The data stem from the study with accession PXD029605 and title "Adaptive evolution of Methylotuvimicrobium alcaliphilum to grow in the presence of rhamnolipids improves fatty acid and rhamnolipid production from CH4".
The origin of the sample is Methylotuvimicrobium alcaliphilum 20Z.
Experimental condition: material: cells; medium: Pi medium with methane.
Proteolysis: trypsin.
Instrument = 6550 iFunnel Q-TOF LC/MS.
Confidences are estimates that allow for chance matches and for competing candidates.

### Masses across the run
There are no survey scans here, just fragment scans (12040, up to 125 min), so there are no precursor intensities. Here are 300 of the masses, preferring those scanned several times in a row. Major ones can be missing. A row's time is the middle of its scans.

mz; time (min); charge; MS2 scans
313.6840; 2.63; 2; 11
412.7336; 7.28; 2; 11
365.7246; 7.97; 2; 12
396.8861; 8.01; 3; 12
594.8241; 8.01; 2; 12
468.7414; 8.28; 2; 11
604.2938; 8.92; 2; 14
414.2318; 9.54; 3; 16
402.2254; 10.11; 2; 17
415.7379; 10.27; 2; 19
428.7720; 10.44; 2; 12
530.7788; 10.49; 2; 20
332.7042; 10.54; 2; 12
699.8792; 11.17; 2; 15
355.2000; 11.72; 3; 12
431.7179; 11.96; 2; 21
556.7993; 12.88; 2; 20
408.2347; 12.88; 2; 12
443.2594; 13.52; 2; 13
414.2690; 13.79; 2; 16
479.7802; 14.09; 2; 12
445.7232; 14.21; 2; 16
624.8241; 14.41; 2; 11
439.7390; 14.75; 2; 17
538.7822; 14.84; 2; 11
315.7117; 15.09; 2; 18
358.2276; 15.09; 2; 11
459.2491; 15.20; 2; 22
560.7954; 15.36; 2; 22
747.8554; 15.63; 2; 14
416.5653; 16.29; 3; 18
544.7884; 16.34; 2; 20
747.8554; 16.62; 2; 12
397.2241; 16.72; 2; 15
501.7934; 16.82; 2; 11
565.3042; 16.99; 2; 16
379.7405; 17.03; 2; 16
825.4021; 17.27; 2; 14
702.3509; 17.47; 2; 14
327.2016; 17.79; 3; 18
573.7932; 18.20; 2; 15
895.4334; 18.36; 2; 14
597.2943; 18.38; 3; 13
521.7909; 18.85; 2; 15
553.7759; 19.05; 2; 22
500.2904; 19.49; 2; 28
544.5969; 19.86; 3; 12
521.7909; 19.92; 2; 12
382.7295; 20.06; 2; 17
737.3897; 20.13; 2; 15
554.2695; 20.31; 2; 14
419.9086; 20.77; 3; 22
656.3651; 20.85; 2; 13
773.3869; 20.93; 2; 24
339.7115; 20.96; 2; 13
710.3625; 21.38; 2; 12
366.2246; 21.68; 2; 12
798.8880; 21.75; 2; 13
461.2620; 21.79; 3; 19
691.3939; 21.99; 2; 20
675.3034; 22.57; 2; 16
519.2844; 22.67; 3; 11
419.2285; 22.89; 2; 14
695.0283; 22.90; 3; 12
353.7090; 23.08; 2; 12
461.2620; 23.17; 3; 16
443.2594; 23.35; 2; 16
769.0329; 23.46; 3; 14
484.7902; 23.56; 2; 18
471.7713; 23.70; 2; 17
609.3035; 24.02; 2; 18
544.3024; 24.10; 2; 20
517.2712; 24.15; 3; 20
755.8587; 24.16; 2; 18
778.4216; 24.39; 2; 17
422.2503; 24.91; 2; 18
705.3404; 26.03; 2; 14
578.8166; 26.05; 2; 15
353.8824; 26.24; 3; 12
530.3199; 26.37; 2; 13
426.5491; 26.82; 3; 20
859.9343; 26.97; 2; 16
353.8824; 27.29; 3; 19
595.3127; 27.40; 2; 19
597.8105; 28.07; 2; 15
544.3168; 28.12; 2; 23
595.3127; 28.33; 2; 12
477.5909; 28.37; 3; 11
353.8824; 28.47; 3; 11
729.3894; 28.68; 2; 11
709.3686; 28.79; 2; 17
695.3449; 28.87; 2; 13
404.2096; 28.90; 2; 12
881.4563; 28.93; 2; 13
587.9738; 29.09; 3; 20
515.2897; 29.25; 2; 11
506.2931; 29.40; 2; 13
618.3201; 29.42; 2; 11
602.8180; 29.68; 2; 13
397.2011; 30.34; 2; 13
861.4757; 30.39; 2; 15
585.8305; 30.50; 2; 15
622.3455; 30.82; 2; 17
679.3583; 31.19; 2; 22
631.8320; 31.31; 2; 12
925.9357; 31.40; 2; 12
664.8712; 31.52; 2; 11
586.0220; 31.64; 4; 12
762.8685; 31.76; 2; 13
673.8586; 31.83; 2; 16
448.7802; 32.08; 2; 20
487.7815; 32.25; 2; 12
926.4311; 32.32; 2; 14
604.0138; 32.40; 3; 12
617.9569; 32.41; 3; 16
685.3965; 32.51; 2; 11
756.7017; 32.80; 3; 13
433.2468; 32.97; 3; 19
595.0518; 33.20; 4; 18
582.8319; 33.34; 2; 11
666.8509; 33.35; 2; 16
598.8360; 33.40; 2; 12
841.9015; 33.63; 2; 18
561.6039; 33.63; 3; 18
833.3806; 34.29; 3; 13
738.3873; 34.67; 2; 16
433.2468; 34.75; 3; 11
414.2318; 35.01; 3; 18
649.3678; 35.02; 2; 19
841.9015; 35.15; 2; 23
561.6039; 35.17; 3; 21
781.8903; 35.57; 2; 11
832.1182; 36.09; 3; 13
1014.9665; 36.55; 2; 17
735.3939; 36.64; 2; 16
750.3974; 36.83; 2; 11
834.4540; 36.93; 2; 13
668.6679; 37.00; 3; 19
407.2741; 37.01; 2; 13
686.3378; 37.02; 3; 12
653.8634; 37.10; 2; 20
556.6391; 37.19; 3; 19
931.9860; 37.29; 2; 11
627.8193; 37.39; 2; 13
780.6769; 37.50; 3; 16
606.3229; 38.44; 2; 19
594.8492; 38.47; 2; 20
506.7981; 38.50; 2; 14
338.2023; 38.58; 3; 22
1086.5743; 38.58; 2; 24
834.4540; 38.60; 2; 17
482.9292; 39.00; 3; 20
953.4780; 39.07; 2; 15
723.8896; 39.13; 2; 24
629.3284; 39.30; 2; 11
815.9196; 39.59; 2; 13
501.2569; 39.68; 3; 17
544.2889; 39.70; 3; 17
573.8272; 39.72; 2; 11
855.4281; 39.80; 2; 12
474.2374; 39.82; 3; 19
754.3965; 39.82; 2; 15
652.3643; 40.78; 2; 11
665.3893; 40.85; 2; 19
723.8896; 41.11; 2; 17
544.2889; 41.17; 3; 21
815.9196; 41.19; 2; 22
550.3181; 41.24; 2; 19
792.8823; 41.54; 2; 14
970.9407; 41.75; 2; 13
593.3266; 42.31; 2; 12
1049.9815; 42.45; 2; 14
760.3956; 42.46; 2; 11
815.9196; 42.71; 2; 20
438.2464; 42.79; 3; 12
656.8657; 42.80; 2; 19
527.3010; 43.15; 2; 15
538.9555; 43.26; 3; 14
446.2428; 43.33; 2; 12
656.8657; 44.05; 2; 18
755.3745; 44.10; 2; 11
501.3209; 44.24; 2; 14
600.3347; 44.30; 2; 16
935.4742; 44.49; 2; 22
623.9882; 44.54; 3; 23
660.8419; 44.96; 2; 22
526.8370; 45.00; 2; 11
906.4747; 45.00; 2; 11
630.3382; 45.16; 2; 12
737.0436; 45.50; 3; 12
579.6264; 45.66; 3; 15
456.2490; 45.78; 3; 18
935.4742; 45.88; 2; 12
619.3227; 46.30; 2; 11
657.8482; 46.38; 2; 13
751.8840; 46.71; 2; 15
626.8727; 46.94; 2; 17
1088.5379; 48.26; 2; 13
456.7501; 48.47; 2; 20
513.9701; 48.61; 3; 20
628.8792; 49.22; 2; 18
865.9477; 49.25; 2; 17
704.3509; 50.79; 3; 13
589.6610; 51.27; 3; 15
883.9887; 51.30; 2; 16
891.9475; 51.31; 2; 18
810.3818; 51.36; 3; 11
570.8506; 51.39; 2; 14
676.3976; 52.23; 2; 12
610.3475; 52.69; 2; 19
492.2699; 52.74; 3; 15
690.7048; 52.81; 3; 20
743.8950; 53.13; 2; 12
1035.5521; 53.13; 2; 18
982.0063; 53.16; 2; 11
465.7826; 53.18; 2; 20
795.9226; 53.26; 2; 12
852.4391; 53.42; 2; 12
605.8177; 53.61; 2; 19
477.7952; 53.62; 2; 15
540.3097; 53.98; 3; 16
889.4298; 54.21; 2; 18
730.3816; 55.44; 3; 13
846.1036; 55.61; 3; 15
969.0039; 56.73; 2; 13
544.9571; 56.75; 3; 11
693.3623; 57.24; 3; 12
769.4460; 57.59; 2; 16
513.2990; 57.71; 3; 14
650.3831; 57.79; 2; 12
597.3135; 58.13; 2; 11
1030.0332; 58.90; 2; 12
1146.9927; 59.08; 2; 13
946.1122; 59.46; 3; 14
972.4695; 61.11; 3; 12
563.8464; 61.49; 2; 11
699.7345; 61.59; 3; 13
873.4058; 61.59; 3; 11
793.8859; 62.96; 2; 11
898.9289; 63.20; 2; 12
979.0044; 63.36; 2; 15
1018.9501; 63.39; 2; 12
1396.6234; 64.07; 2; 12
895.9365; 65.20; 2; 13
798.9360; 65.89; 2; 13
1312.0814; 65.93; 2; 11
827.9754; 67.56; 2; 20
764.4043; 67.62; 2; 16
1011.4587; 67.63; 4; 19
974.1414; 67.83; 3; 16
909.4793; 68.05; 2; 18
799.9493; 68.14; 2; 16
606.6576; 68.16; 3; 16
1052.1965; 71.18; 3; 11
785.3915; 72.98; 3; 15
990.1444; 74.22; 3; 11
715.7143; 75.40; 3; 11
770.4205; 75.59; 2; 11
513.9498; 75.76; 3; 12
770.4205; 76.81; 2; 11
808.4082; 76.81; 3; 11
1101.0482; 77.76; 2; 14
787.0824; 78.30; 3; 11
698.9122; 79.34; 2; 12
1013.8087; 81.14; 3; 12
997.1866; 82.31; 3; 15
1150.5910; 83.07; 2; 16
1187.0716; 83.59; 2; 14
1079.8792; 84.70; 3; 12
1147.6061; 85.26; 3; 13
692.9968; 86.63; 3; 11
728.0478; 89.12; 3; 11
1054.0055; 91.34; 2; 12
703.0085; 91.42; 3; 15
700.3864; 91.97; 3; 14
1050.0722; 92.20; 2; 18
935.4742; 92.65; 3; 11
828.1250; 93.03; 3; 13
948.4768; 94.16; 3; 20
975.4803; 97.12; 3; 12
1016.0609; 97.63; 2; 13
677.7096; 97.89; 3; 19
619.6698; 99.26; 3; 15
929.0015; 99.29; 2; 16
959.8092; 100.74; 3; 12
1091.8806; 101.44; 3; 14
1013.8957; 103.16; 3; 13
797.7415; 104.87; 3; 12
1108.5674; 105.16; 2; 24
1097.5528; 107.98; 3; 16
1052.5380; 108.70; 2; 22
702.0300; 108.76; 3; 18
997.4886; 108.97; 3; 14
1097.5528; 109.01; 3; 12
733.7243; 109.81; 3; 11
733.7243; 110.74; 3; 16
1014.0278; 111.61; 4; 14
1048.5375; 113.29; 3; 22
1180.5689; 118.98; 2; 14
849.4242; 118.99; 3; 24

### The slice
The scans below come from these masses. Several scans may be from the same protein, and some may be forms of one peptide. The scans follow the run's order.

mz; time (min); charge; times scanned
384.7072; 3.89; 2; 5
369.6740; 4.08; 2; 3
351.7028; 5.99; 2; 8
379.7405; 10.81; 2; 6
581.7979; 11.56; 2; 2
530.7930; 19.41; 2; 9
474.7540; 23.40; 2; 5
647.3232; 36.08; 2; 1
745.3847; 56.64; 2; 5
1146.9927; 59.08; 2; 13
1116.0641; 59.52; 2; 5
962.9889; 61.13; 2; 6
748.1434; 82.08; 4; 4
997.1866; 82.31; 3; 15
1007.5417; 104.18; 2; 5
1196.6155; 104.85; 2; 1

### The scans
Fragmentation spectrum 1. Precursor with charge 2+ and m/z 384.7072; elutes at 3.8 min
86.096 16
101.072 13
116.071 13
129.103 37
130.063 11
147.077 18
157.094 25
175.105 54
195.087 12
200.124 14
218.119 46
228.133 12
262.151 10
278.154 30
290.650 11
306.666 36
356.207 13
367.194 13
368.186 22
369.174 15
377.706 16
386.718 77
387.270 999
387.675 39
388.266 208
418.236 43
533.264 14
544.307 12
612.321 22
Ion assignments: 129.103 [a2], 157.094 [b2], 262.151 [y2], 278.154 [y5++], 306.666 [y6++], 418.236 [y4], 612.321 [y6]
Candidates:
#1 GVGHGVSR, 90%
Source protein: Exosortase system-associated protein, TIGR04073 family (MEALZ_0585, G4SZZ2)

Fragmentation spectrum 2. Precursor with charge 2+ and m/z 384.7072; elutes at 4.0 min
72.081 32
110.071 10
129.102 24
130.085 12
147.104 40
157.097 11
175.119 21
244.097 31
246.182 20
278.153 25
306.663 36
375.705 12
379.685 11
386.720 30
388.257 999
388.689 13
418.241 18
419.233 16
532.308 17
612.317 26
Same precursor as scan 1 and at about the same time. Shared peaks include that scan's b2, y4, y5++, y6 and y6++.
Ion assignments: 72.081 [imm(V)], 110.071 [imm(H)], 129.102 [a2], 157.097 [b2], 175.119 [y1], 278.153 [y5++], 306.663 [y6++], 375.705 [p-H2O++], 418.241 [y4], 612.317 [y6]
Candidates:
#1 GVGHGVSR, 99%
Source protein: Exosortase system-associated protein, TIGR04073 family (MEALZ_0585, G4SZZ2)

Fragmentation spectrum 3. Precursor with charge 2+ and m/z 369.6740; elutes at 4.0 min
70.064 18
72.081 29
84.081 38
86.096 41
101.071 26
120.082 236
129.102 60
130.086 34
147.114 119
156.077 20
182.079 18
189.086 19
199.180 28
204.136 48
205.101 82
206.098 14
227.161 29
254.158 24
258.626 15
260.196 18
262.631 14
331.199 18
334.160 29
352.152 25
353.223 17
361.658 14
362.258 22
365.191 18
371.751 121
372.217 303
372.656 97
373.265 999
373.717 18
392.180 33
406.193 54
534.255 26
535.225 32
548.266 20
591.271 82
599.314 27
Ion assignments: 84.081 [imm(K-NH3)], 101.071 [imm(Q)], 120.082 [imm(F)], 129.102 [y1-H2O], 130.086 [y1-NH3], 147.114 [y1], 204.136 [y2], 205.101 [b2], 258.626 [y5-H2O++], 406.193 [y4], 534.255 [y5], 535.225 [b5], 591.271 [y6]
Candidates:
#1 FGQSDGK, 99%
Source protein: Alginate export domain-containing protein (MEALZ_2285, G4SU60)

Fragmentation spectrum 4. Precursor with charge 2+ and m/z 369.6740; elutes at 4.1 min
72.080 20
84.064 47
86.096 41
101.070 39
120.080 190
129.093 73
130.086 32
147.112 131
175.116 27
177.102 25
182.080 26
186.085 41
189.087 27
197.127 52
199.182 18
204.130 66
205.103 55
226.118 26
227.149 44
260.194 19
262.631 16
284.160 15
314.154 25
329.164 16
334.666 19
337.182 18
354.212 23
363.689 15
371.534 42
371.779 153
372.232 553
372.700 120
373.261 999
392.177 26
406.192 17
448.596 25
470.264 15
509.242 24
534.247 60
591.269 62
The same precursor as scan 3 and at about the same time. The peaks in common include that scan's y1, y4, y5 and y6.
Ion assignments: 101.070 [imm(Q)], 120.080 [imm(F)], 130.086 [y1-NH3], 147.112 [y1], 177.102 [a2], 406.192 [y4], 534.247 [y5], 591.269 [y6]
Candidates:
#1 FGQSDGK, 99%
Source protein: Alginate export domain-containing protein (MEALZ_2285, G4SU60)

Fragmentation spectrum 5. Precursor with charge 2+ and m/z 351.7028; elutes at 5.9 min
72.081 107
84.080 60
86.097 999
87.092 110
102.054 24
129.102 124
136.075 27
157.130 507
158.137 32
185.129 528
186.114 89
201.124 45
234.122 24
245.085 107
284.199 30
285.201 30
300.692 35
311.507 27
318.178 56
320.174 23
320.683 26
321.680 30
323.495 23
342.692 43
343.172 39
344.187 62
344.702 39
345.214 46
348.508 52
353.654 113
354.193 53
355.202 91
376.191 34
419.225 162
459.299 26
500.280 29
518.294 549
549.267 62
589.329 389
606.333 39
Ion assignments: no ion series assigned
Candidates: unknown

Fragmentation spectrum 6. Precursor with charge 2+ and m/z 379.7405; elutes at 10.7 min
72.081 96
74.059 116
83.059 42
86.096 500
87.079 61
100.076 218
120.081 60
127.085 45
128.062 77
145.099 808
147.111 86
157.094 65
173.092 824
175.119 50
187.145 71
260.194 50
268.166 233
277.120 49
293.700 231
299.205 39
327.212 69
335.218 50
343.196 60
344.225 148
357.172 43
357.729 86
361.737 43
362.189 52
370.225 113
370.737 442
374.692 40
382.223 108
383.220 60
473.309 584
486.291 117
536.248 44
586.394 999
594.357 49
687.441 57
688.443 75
Ion assignments: 72.081 [imm(V)], 74.059 [imm(T)], 86.096 [imm(L/I)], 145.099 [a2], 147.111 [y1], 173.092 [b2], 260.194 [y2], 293.700 [y5++], 335.218 [y6-H2O++], 344.225 [y6++], 370.737 [p-H2O++], 586.394 [y5], 594.357 [b6-H2O], 687.441 [y6]
Candidates:
#1 ATVINIK, 45%
#2 ATIVNIK, 20%
The order of two neighbouring residues is in doubt.
Source protein: Copper-exporting P-type ATPase (copA, G4T042), if the peptide is right

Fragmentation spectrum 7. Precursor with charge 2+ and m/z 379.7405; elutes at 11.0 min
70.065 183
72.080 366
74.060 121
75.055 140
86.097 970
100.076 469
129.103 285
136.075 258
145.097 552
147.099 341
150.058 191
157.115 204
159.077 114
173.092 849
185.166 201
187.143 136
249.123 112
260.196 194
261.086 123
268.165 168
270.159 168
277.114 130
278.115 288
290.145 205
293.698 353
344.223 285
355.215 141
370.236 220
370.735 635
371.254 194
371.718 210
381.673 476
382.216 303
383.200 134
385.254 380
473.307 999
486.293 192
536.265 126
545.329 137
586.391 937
Ion assignments: 72.080 [imm(V)], 74.060 [imm(T)], 86.097 [imm(L/I)], 129.103 [y1-H2O], 145.097 [a2], 173.092 [b2], 260.196 [y2], 293.698 [y5++], 344.223 [y6++], 370.735 [p-H2O++], 586.391 [y5]
Candidates:
#1 ATVINIK, 60%
#2 ATIVNIK, 10%
The order of two neighbouring residues is in doubt.
Source protein: Copper-exporting P-type ATPase (copA, G4T042), if the peptide is right

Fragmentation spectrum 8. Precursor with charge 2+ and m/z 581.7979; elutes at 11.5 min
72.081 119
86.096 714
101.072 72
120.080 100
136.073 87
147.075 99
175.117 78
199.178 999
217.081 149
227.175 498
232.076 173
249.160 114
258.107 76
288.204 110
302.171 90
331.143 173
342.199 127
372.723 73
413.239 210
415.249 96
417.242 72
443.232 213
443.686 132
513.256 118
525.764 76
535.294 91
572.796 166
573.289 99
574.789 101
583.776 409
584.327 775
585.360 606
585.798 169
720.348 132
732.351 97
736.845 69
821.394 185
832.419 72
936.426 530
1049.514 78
Ion assignments: 86.096 [imm(L/I)], 175.117 [y1], 199.178 [a2], 217.081 [int DT], 227.175 [b2], 288.204 [y2], 342.199 [b3], 417.242 [y3], 572.796 [p-H2O++], 573.289 [p-NH3++], 720.348 [y6], 821.394 [y7], 936.426 [y8], 1049.514 [y9]
Candidates:
#1 LLDTSESEIR, 99%
Source protein: Carbamoyl phosphate synthase large chain (carB, G4T1Q9)

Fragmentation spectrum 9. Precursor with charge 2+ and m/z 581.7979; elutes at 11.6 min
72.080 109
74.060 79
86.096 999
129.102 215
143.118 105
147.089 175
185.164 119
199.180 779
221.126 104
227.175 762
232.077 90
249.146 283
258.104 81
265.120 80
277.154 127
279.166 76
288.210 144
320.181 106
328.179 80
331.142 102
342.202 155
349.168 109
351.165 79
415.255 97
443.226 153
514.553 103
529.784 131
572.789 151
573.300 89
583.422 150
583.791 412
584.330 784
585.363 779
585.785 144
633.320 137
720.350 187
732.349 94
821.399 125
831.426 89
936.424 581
Same precursor as scan 8 and at about the same time. Recurring here: scan 8's b2, b3, y6, y7 and y8.
Ion assignments: 74.060 [imm(T)], 86.096 [imm(L/I)], 199.180 [a2], 227.175 [b2], 342.202 [b3], 572.789 [p-H2O++], 633.320 [y5], 720.350 [y6], 821.399 [y7], 936.424 [y8]
Candidates:
#1 LLDTSESEIR, 90%
Source protein: Carbamoyl phosphate synthase large chain (carB, G4T1Q9)

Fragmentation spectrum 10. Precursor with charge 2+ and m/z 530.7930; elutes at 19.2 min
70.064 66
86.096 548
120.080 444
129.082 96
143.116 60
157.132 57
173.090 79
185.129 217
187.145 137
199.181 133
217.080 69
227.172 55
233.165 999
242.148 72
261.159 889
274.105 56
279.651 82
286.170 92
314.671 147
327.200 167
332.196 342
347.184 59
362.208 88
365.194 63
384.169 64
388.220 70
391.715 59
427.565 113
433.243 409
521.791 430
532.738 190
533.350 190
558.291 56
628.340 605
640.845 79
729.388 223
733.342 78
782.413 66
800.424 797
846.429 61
Ion assignments: 70.064 [imm(P)], 86.096 [imm(L/I)], 120.080 [imm(F)], 157.132 [int LA-CO], 173.090 [int AT], 185.129 [int LA], 233.165 [a2], 261.159 [b2], 314.671 [y6++], 332.196 [b3], 365.194 [y7++], 391.715 [y8-H2O++], 433.243 [b4], 521.791 [p-H2O++], 628.340 [y6], 729.388 [y7], 782.413 [y8-H2O], 800.424 [y8]
Candidates:
#1 FLATPADGIR, 90%
Source protein: Alginate export domain-containing protein (MEALZ_2285, G4SU60)

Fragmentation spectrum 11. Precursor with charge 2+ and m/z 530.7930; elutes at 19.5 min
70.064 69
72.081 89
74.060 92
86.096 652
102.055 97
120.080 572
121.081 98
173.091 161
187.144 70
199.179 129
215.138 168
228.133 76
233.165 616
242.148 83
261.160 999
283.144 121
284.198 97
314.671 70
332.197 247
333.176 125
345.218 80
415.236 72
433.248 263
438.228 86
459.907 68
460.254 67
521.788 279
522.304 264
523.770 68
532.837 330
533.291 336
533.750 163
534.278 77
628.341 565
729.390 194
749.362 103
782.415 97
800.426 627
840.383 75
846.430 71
Same precursor as scan 10 and at about the same time. Shared peaks include that scan's b2, b3, b4, y6, y6++, y7 and y8.
Ion assignments: 70.064 [imm(P)], 74.060 [imm(T)], 86.096 [imm(L/I)], 120.080 [imm(F)], 173.091 [int AT], 233.165 [a2], 261.160 [b2], 314.671 [y6++], 332.197 [b3], 415.236 [b4-H2O], 433.248 [b4], 460.254 [y4], 521.788 [p-H2O++], 628.341 [y6], 729.390 [y7], 782.415 [y8-H2O], 800.426 [y8]
Candidates:
#1 FLATPADGIR, 99%
Source protein: Alginate export domain-containing protein (MEALZ_2285, G4SU60)

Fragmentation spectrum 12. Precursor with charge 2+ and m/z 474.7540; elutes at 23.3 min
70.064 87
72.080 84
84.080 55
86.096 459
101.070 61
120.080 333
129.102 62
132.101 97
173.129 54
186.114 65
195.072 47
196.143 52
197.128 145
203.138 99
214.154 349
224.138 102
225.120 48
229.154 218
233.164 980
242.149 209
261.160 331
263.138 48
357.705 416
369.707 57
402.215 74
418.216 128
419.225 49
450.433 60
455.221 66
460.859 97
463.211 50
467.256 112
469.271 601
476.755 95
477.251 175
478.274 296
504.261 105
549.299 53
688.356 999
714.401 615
Ion assignments: 72.080 [imm(V)], 86.096 [imm(L/I)], 120.080 [imm(F)], 233.164 [a2], 261.160 [b2], 418.216 [y3], 688.356 [y6]
Candidates:
#1 FIGNVGWR, 75%
Source protein: Alginate export domain-containing protein (MEALZ_2285, G4SU60), if the peptide is right

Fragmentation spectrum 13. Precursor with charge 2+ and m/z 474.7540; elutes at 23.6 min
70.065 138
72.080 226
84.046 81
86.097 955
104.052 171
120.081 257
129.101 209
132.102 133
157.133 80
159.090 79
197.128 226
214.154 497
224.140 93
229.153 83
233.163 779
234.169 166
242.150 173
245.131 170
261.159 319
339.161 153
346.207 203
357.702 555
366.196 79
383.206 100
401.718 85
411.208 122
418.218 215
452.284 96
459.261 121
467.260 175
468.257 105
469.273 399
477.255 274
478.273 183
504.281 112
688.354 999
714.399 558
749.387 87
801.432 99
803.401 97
Ion assignments: 72.080 [imm(V)], 86.097 [imm(L/I)], 120.081 [imm(F)], 159.090 [imm(W)], 233.163 [a2], 261.159 [b2], 418.218 [y3], 688.354 [y6], 801.432 [y7]
Candidates:
#1 FIGNVGWR, 90%
Source protein: Alginate export domain-containing protein (MEALZ_2285, G4SU60)

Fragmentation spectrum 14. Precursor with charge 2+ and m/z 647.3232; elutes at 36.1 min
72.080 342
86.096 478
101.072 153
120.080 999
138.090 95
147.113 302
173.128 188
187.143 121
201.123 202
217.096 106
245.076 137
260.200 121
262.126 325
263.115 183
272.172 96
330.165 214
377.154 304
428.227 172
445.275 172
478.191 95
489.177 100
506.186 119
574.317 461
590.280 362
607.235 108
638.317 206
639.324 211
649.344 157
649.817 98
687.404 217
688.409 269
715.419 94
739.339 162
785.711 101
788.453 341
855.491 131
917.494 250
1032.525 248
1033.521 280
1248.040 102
Ion assignments: 86.096 [imm(L/I)], 120.080 [imm(F)], 147.113 [y1], 245.076 [int DE], 260.200 [y2], 445.275 [y4], 478.191 [a5], 506.186 [b5], 574.317 [y5], 607.235 [b6], 638.317 [p-H2O++], 687.404 [y6], 788.453 [y7], 917.494 [y8], 1032.525 [y9], 1033.521 [y9 13C]
Candidates:
#1 GGFDETIENALK, 99%
Source protein: Alginate export domain-containing protein (MEALZ_2285, G4SU60)

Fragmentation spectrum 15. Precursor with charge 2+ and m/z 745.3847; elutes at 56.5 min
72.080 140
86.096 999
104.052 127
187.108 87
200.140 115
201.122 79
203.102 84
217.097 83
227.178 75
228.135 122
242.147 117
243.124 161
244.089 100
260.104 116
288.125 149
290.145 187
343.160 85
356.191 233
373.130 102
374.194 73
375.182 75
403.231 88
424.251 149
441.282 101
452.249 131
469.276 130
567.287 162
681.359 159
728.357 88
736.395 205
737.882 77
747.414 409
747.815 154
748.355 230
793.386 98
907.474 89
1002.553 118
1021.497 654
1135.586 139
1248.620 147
Ion assignments: 86.096 [imm(L/I)], 200.140 [int IN-CO], 228.135 [int IN], 242.147 [b3], 290.145 [y2], 343.160 [int NID], 356.191 [b4], 403.231 [y3], 441.282 [a5], 452.249 [b5-NH3], 469.276 [b5], 567.287 [b6-NH3], 681.359 [y11++], 736.395 [p-H2O++], 793.386 [y6], 1021.497 [y8], 1248.620 [y10]
Candidates:
#1 GAINIDLNEFIDR, 99%
Source protein: 3-oxoacyl-[acyl-carrier-protein] synthase 1 (fabB, G4SXZ7)

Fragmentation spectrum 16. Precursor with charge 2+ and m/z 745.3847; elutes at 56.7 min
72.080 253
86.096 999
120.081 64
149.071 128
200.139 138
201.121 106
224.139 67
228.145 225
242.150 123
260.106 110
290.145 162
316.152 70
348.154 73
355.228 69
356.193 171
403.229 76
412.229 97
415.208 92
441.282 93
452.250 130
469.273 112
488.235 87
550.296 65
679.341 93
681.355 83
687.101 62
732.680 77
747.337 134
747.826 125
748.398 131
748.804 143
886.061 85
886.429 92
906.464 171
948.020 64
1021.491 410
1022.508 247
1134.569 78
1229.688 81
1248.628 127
The same precursor as scan 15 and at about the same time. Shared peaks include scan 15's b3, b4, b5, y2, y3, y8, y10 and y11++.
Ion assignments: 86.096 [imm(L/I)], 120.081 [imm(F)], 224.139 [b3-H2O], 242.150 [b3], 290.145 [y2], 356.193 [b4], 403.229 [y3], 441.282 [a5], 452.250 [b5-NH3], 469.273 [b5], 550.296 [y4], 679.341 [y5], 681.355 [y11++], 906.464 [y7], 1021.491 [y8], 1134.569 [y9], 1248.628 [y10]
Candidates:
#1 GAINIDLNEFIDR, 99%
Source protein: 3-oxoacyl-[acyl-carrier-protein] synthase 1 (fabB, G4SXZ7)

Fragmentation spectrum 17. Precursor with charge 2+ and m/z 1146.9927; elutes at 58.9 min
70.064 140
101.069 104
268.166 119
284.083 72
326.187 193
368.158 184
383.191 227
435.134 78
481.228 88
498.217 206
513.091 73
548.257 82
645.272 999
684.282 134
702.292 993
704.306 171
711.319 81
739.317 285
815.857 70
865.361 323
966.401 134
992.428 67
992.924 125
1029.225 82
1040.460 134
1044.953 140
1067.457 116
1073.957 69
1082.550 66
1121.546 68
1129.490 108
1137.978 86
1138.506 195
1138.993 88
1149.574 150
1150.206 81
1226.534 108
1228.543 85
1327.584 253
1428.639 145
Ion assignments: 70.064 [imm(P)], 268.166 [int GPL], 368.158 [b3], 383.191 [int GPLD], 435.134 [y4], 498.217 [int PLDDG], 645.272 [y6], 684.282 [y7-H2O], 702.292 [y7], 711.319 [a6], 739.317 [b6], 815.857 [b14-H2O++], 865.361 [y8], 966.401 [y9], 1040.460 [b9], 1044.953 [b18++], 1067.457 [y10], 1137.978 [p-H2O++], 1226.534 [b10], 1327.584 [b11], 1428.639 [b12]
Candidates:
#1 YFGAHYPGFWTTYGPLDDGE, 99%
Source protein: Exosortase system-associated protein, TIGR04073 family (MEALZ_0585, G4SZZ2)

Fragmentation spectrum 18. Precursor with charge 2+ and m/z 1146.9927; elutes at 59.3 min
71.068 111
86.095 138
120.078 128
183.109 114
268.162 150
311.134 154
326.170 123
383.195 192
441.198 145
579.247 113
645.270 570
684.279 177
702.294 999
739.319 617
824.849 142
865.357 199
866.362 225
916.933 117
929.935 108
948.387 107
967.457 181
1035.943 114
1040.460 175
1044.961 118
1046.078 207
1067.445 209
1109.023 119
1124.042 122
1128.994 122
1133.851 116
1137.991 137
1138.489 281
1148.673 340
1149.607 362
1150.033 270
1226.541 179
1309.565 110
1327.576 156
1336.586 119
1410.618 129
The same precursor as scan 17 and at about the same time. Shared peaks include that scan's b9, b10, b11, b18++, y6, y7, y8 and y10.
Ion assignments: 86.095 [imm(L/I)], 120.078 [imm(F)], 311.134 [b2], 326.170 [int PLD], 383.195 [int GPLD], 441.198 [int PLDD], 645.270 [y6], 684.279 [y7-H2O], 702.294 [y7], 739.319 [b6], 824.849 [b14++], 865.357 [y8], 929.935 [b16++], 948.387 [y9-H2O], 1035.943 [b18-H2O++], 1040.460 [b9], 1044.961 [b18++], 1067.445 [y10], 1137.991 [p-H2O++], 1138.489 [p-NH3++], 1226.541 [b10], 1309.565 [b11-H2O], 1327.576 [b11], 1410.618 [b12-H2O]
Candidates:
#1 YFGAHYPGFWTTYGPLDDGE, 99%
Source protein: Exosortase system-associated protein, TIGR04073 family (MEALZ_0585, G4SZZ2)

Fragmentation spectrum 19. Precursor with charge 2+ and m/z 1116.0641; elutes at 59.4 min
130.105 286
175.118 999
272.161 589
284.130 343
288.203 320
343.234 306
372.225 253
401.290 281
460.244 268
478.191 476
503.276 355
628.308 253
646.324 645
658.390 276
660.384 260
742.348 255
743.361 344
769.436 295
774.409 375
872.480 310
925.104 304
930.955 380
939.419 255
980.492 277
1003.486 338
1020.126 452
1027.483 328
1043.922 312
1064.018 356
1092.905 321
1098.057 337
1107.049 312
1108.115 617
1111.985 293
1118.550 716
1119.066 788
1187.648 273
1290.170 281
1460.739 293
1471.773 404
Ion assignments: 175.118 [y1], 272.161 [b3], 288.203 [y2], 401.290 [y3], 628.308 [b7-H2O], 646.324 [b7], 658.390 [y6], 742.348 [b9-H2O], 872.480 [y8], 930.955 [y19++], 980.492 [y20++], 1027.483 [b12-H2O], 1107.049 [p-H2O++], 1471.773 [y14]
Candidates:
#1 TGLVMGSGGPSTSNLVDAADILR, 90%
Source protein: 3-oxoacyl-[acyl-carrier-protein] synthase 1 (fabB, G4SXZ7)

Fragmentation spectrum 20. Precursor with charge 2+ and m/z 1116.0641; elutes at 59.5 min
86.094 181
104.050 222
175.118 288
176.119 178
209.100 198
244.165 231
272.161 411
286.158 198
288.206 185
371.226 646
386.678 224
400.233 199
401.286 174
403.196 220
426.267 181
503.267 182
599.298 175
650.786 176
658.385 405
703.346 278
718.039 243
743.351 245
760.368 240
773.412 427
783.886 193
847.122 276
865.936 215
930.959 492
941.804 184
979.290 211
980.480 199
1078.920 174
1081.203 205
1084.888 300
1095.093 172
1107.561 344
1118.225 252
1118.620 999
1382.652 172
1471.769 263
Same precursor as scan 19 and at about the same time. The peaks in common include scan 19's b3, y1, y2, y3, y6, y14, y19++ and y20++.
Ion assignments: 86.094 [imm(L/I)], 104.050 [imm(M)], 175.118 [y1], 244.165 [a3], 272.161 [b3], 288.206 [y2], 371.226 [b4], 401.286 [y3], 658.385 [y6], 703.346 [b8], 760.368 [b9], 773.412 [y7], 930.959 [y19++], 980.480 [y20++], 1107.561 [p-NH3++], 1471.769 [y14]
Candidates:
#1 TGLVMGSGGPSTSNLVDAADILR, 90%
Source protein: 3-oxoacyl-[acyl-carrier-protein] synthase 1 (fabB, G4SXZ7)

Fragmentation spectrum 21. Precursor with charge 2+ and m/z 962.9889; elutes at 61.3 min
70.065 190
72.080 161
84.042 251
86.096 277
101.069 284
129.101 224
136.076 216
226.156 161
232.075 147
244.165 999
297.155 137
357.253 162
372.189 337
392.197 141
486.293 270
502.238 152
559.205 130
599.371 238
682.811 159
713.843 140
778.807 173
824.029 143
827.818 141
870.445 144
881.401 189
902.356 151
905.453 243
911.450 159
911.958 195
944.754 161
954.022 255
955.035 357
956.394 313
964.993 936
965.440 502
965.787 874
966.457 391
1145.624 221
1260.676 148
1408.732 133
Ion assignments: 70.065 [imm(P)], 72.080 [imm(V)], 86.096 [imm(L/I)], 129.101 [y1-H2O], 226.156 [y2-H2O], 244.165 [y2], 297.155 [b3-H2O], 357.253 [y3], 372.189 [b4], 486.293 [y4], 502.238 [b5-NH3], 599.371 [y5], 965.440 [b9-NH3], 1145.624 [y10]
Candidates:
#1 VSQGFFNTTTGWIEIPK, 90%
Source protein: Exosortase system-associated protein, TIGR04073 family (MEALZ_0585, G4SZZ2)

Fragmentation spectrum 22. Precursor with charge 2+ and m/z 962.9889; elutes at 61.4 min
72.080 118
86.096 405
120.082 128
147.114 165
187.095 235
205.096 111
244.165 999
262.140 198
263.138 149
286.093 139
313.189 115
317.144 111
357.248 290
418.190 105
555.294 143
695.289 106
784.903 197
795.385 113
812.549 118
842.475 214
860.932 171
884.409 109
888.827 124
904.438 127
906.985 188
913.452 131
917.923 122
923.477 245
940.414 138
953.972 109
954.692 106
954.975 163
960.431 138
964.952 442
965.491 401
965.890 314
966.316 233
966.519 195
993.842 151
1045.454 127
Ion assignments: 72.080 [imm(V)], 86.096 [imm(L/I)], 120.082 [imm(F)], 147.114 [y1], 244.165 [y2], 317.144 [int NTT], 357.248 [y3], 418.190 [int NTTT], 842.475 [y7], 860.932 [y15-H2O++], 913.452 [y16++]
Candidates:
#1 VSQGFFNTTTGWIEIPK, 90%
Source protein: Exosortase system-associated protein, TIGR04073 family (MEALZ_0585, G4SZZ2)

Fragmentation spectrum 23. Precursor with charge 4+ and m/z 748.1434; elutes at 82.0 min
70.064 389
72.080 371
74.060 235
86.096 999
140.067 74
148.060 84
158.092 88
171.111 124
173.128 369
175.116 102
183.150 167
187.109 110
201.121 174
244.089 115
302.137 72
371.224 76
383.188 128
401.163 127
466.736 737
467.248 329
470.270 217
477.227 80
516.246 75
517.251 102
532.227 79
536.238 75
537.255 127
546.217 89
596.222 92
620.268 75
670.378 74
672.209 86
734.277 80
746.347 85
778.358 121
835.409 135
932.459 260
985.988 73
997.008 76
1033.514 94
Ion assignments: 70.064 [imm(P)], 72.080 [imm(V)], 74.060 [a1], 86.096 [imm(L/I)], 158.092 [y1-NH3], 171.111 [int IG], 173.128 [a2], 175.116 [y1], 201.121 [b2], 371.224 [b4], 401.163 [int PTSD], 466.736 [y7++], 517.251 [y8++], 670.378 [b7], 835.409 [y6], 932.459 [y7], 1033.514 [y8]
Candidates:
#1 TVIGVAELVTSPIPTSDYITPPYVWDR, 90%
Source protein: Exosortase system-associated protein, TIGR04073 family (MEALZ_0585, G4SZZ2)

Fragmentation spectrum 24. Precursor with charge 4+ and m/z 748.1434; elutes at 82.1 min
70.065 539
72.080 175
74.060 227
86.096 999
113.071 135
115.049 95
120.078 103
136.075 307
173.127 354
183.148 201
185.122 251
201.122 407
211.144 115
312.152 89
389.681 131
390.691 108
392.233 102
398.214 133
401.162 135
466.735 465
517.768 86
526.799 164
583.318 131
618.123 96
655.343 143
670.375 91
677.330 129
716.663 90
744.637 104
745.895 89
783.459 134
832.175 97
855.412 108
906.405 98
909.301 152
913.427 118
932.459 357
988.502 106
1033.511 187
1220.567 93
Same precursor as scan 23 and at about the same time. Shared peaks include that scan's b2, b7, y7, y7++ and y8.
Ion assignments: 70.065 [imm(P)], 72.080 [imm(V)], 74.060 [a1], 86.096 [imm(L/I)], 136.075 [imm(Y)], 173.127 [a2], 183.148 [int PI-CO], 201.122 [b2], 211.144 [int PI], 466.735 [y7++], 670.375 [b7], 783.459 [b8], 855.412 [y14++], 932.459 [y7], 1033.511 [y8]
Candidates:
#1 TVIGVAELVTSPIPTSDYITPPYVWDR, 90%
Source protein: Exosortase system-associated protein, TIGR04073 family (MEALZ_0585, G4SZZ2)

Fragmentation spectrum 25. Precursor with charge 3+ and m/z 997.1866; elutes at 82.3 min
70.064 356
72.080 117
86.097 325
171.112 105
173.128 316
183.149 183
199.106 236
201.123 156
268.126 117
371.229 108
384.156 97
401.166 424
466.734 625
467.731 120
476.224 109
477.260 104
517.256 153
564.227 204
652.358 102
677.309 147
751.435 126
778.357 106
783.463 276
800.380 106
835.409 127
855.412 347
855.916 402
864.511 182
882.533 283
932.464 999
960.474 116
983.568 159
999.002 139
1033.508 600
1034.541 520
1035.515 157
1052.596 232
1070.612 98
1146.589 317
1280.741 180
The same neutral mass as scan 23, in a different charge state and at about the same time. Recurring here: scan 23's b2, b4, y6, y7, y7++, y8 and y8++.
Ion assignments: 70.064 [imm(P)], 72.080 [imm(V)], 86.097 [imm(L/I)], 171.112 [int IG], 173.128 [a2], 199.106 [int PT], 201.123 [b2], 371.229 [b4], 401.166 [int PTSD], 466.734 [y7++], 476.224 [y3], 517.256 [y8++], 564.227 [int PTSDY], 652.358 [b7-H2O], 677.309 [int PTSDYI], 783.463 [b8], 835.409 [y6], 855.412 [y14++], 855.916 [y14++ 13C], 864.511 [b9-H2O], 882.533 [b9], 932.464 [y7], 960.474 [y16++], 983.568 [b10], 1033.508 [y8], 1052.596 [b11-H2O], 1070.612 [b11], 1146.589 [y9], 1280.741 [b13]
Candidates:
#1 TVIGVAELVTSPIPTSDYITPPYVWDR, 90%
Source protein: Exosortase system-associated protein, TIGR04073 family (MEALZ_0585, G4SZZ2)

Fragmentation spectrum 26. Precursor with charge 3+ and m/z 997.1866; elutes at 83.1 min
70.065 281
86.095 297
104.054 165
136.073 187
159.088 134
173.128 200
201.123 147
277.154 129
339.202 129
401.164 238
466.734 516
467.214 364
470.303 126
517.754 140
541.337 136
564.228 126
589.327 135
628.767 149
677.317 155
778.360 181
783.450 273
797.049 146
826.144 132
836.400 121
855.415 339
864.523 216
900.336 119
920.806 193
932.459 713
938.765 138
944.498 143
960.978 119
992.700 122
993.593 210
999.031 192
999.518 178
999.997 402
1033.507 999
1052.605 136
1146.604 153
The same precursor as scan 25. The peaks in common include scan 25's b2, b8, y7, y7++, y8, y9 and y14++.
Ion assignments: 70.065 [imm(P)], 86.095 [imm(L/I)], 136.073 [imm(Y)], 173.128 [a2], 201.123 [b2], 277.154 [int YI], 401.164 [int PTSD], 466.734 [y7++], 470.303 [b5], 541.337 [b6], 564.228 [int PTSDY], 677.317 [int PTSDYI], 783.450 [b8], 855.415 [y14++], 864.523 [b9-H2O], 932.459 [y7], 1033.507 [y8], 1052.605 [b11-H2O], 1146.604 [y9]
Candidates:
#1 TVIGVAELVTSPIPTSDYITPPYVWDR, 90%
Source protein: Exosortase system-associated protein, TIGR04073 family (MEALZ_0585, G4SZZ2)

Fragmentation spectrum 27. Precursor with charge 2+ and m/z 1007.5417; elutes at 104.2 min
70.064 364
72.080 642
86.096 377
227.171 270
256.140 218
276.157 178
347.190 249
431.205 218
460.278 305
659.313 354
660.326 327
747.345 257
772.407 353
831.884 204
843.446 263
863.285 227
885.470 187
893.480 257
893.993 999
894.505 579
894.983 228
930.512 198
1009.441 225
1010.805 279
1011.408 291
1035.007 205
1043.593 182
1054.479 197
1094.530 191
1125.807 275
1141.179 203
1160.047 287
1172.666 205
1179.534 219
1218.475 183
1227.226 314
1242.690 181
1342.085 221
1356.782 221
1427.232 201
Ion assignments: 70.064 [imm(P)], 86.096 [imm(L/I)], 276.157 [y2], 347.190 [y3], 431.205 [int PWF], 460.278 [y4], 659.313 [b5], 772.407 [b6], 843.446 [b7], 893.480 [y15++], 930.512 [y8], 1043.593 [y9], 1242.690 [y11]
Candidates:
#1 IDPWFLAQIEDLLIAEK, 99%
Source protein: Carbamoyl phosphate synthase large chain (carB, G4T1Q9)

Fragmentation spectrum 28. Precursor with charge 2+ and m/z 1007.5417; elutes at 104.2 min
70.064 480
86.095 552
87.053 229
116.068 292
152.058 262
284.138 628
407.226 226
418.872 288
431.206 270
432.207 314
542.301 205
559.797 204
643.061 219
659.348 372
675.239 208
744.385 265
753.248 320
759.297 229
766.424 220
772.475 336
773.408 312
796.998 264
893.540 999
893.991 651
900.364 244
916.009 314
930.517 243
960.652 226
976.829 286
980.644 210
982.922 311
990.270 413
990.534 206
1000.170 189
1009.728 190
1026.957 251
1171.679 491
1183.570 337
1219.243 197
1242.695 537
Ion assignments: 70.064 [imm(P)], 86.095 [imm(L/I)], 930.517 [y8], 1171.679 [y10], 1242.695 [y11]
Candidates:
#1 IDPWFLAQIEDLLIAEK, 60%
Source protein: Carbamoyl phosphate synthase large chain (carB, G4T1Q9), if the peptide is right

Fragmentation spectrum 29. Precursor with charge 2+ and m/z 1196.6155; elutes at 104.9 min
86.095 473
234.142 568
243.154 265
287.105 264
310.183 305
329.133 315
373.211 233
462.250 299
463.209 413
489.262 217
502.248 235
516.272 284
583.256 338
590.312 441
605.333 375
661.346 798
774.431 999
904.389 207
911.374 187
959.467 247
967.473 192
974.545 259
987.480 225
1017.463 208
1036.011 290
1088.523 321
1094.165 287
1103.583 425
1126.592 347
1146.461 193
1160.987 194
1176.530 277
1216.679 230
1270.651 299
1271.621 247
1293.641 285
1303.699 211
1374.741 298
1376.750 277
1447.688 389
Ion assignments: no ion series assigned
Candidates: no reliable match
Part of the spectrum fits: DTSLVSDDAIASIESIIAQIDSK, 2+, precursor 1196.10. Ions: 590.312 [y5], 774.431 [y7], 904.389 [b9], 974.545 [y9], 1216.679 [y11], 1374.741 [y13]

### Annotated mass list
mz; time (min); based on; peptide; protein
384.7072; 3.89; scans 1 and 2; GVGHGVSR; Exosortase system-associated protein, TIGR04073 family (G4SZZ2)
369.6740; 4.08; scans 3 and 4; FGQSDGK; Alginate export domain-containing protein (G4SU60)
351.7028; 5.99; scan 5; unknown; -
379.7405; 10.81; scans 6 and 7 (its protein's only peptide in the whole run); ATVINIK (uncertain); copA, if the peptide is right (rests on one peptide)
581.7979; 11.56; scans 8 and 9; LLDTSESEIR; carB
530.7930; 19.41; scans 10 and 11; FLATPADGIR; Alginate export domain-containing protein (G4SU60)
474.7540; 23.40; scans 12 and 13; FIGNVGWR; Alginate export domain-containing protein (G4SU60)
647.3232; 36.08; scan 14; GGFDETIENALK; Alginate export domain-containing protein (G4SU60)
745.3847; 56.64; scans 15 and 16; GAINIDLNEFIDR; fabB
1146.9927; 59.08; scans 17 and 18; YFGAHYPGFWTTYGPLDDGE; Exosortase system-associated protein, TIGR04073 family (G4SZZ2)
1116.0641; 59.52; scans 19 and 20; TGLVMGSGGPSTSNLVDAADILR; fabB
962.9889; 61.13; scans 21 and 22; VSQGFFNTTTGWIEIPK; Exosortase system-associated protein, TIGR04073 family (G4SZZ2)
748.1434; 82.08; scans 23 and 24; TVIGVAELVTSPIPTSDYITPPYVWDR; Exosortase system-associated protein, TIGR04073 family (G4SZZ2)
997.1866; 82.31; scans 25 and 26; TVIGVAELVTSPIPTSDYITPPYVWDR; Exosortase system-associated protein, TIGR04073 family (G4SZZ2)
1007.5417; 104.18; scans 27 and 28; IDPWFLAQIEDLLIAEK; carB
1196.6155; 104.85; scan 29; unknown; -

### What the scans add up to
- Scans 1, 2, 17, 18, 21, 22, 23, 24, 25 and 26: 4 peptides of Exosortase system-associated protein, TIGR04073 family (MEALZ_0585, G4SZZ2). These scans cover residues 39-55, 77-111 and 118-137 of its 137 residues.
- Scans 3, 4, 10, 11, 13 and 14: 4 peptides of Alginate export domain-containing protein (MEALZ_2285, G4SU60). These scans cover residues 33-51, 162-169 and 333-342 of its 423 residues. Scan 12 may belong here too.
- Scans 8, 9 and 27: 2 peptides of Carbamoyl phosphate synthase large chain (carB, G4T1Q9). These scans cover residues 458-474 and 505-514 of its 1075 residues. Scan 28 may belong here too.
- Scans 15, 16, 19 and 20: 2 peptides of 3-oxoacyl-[acyl-carrier-protein] synthase 1 (fabB, G4SXZ7). These scans cover residues 50-62 and 98-120 of its 406 residues.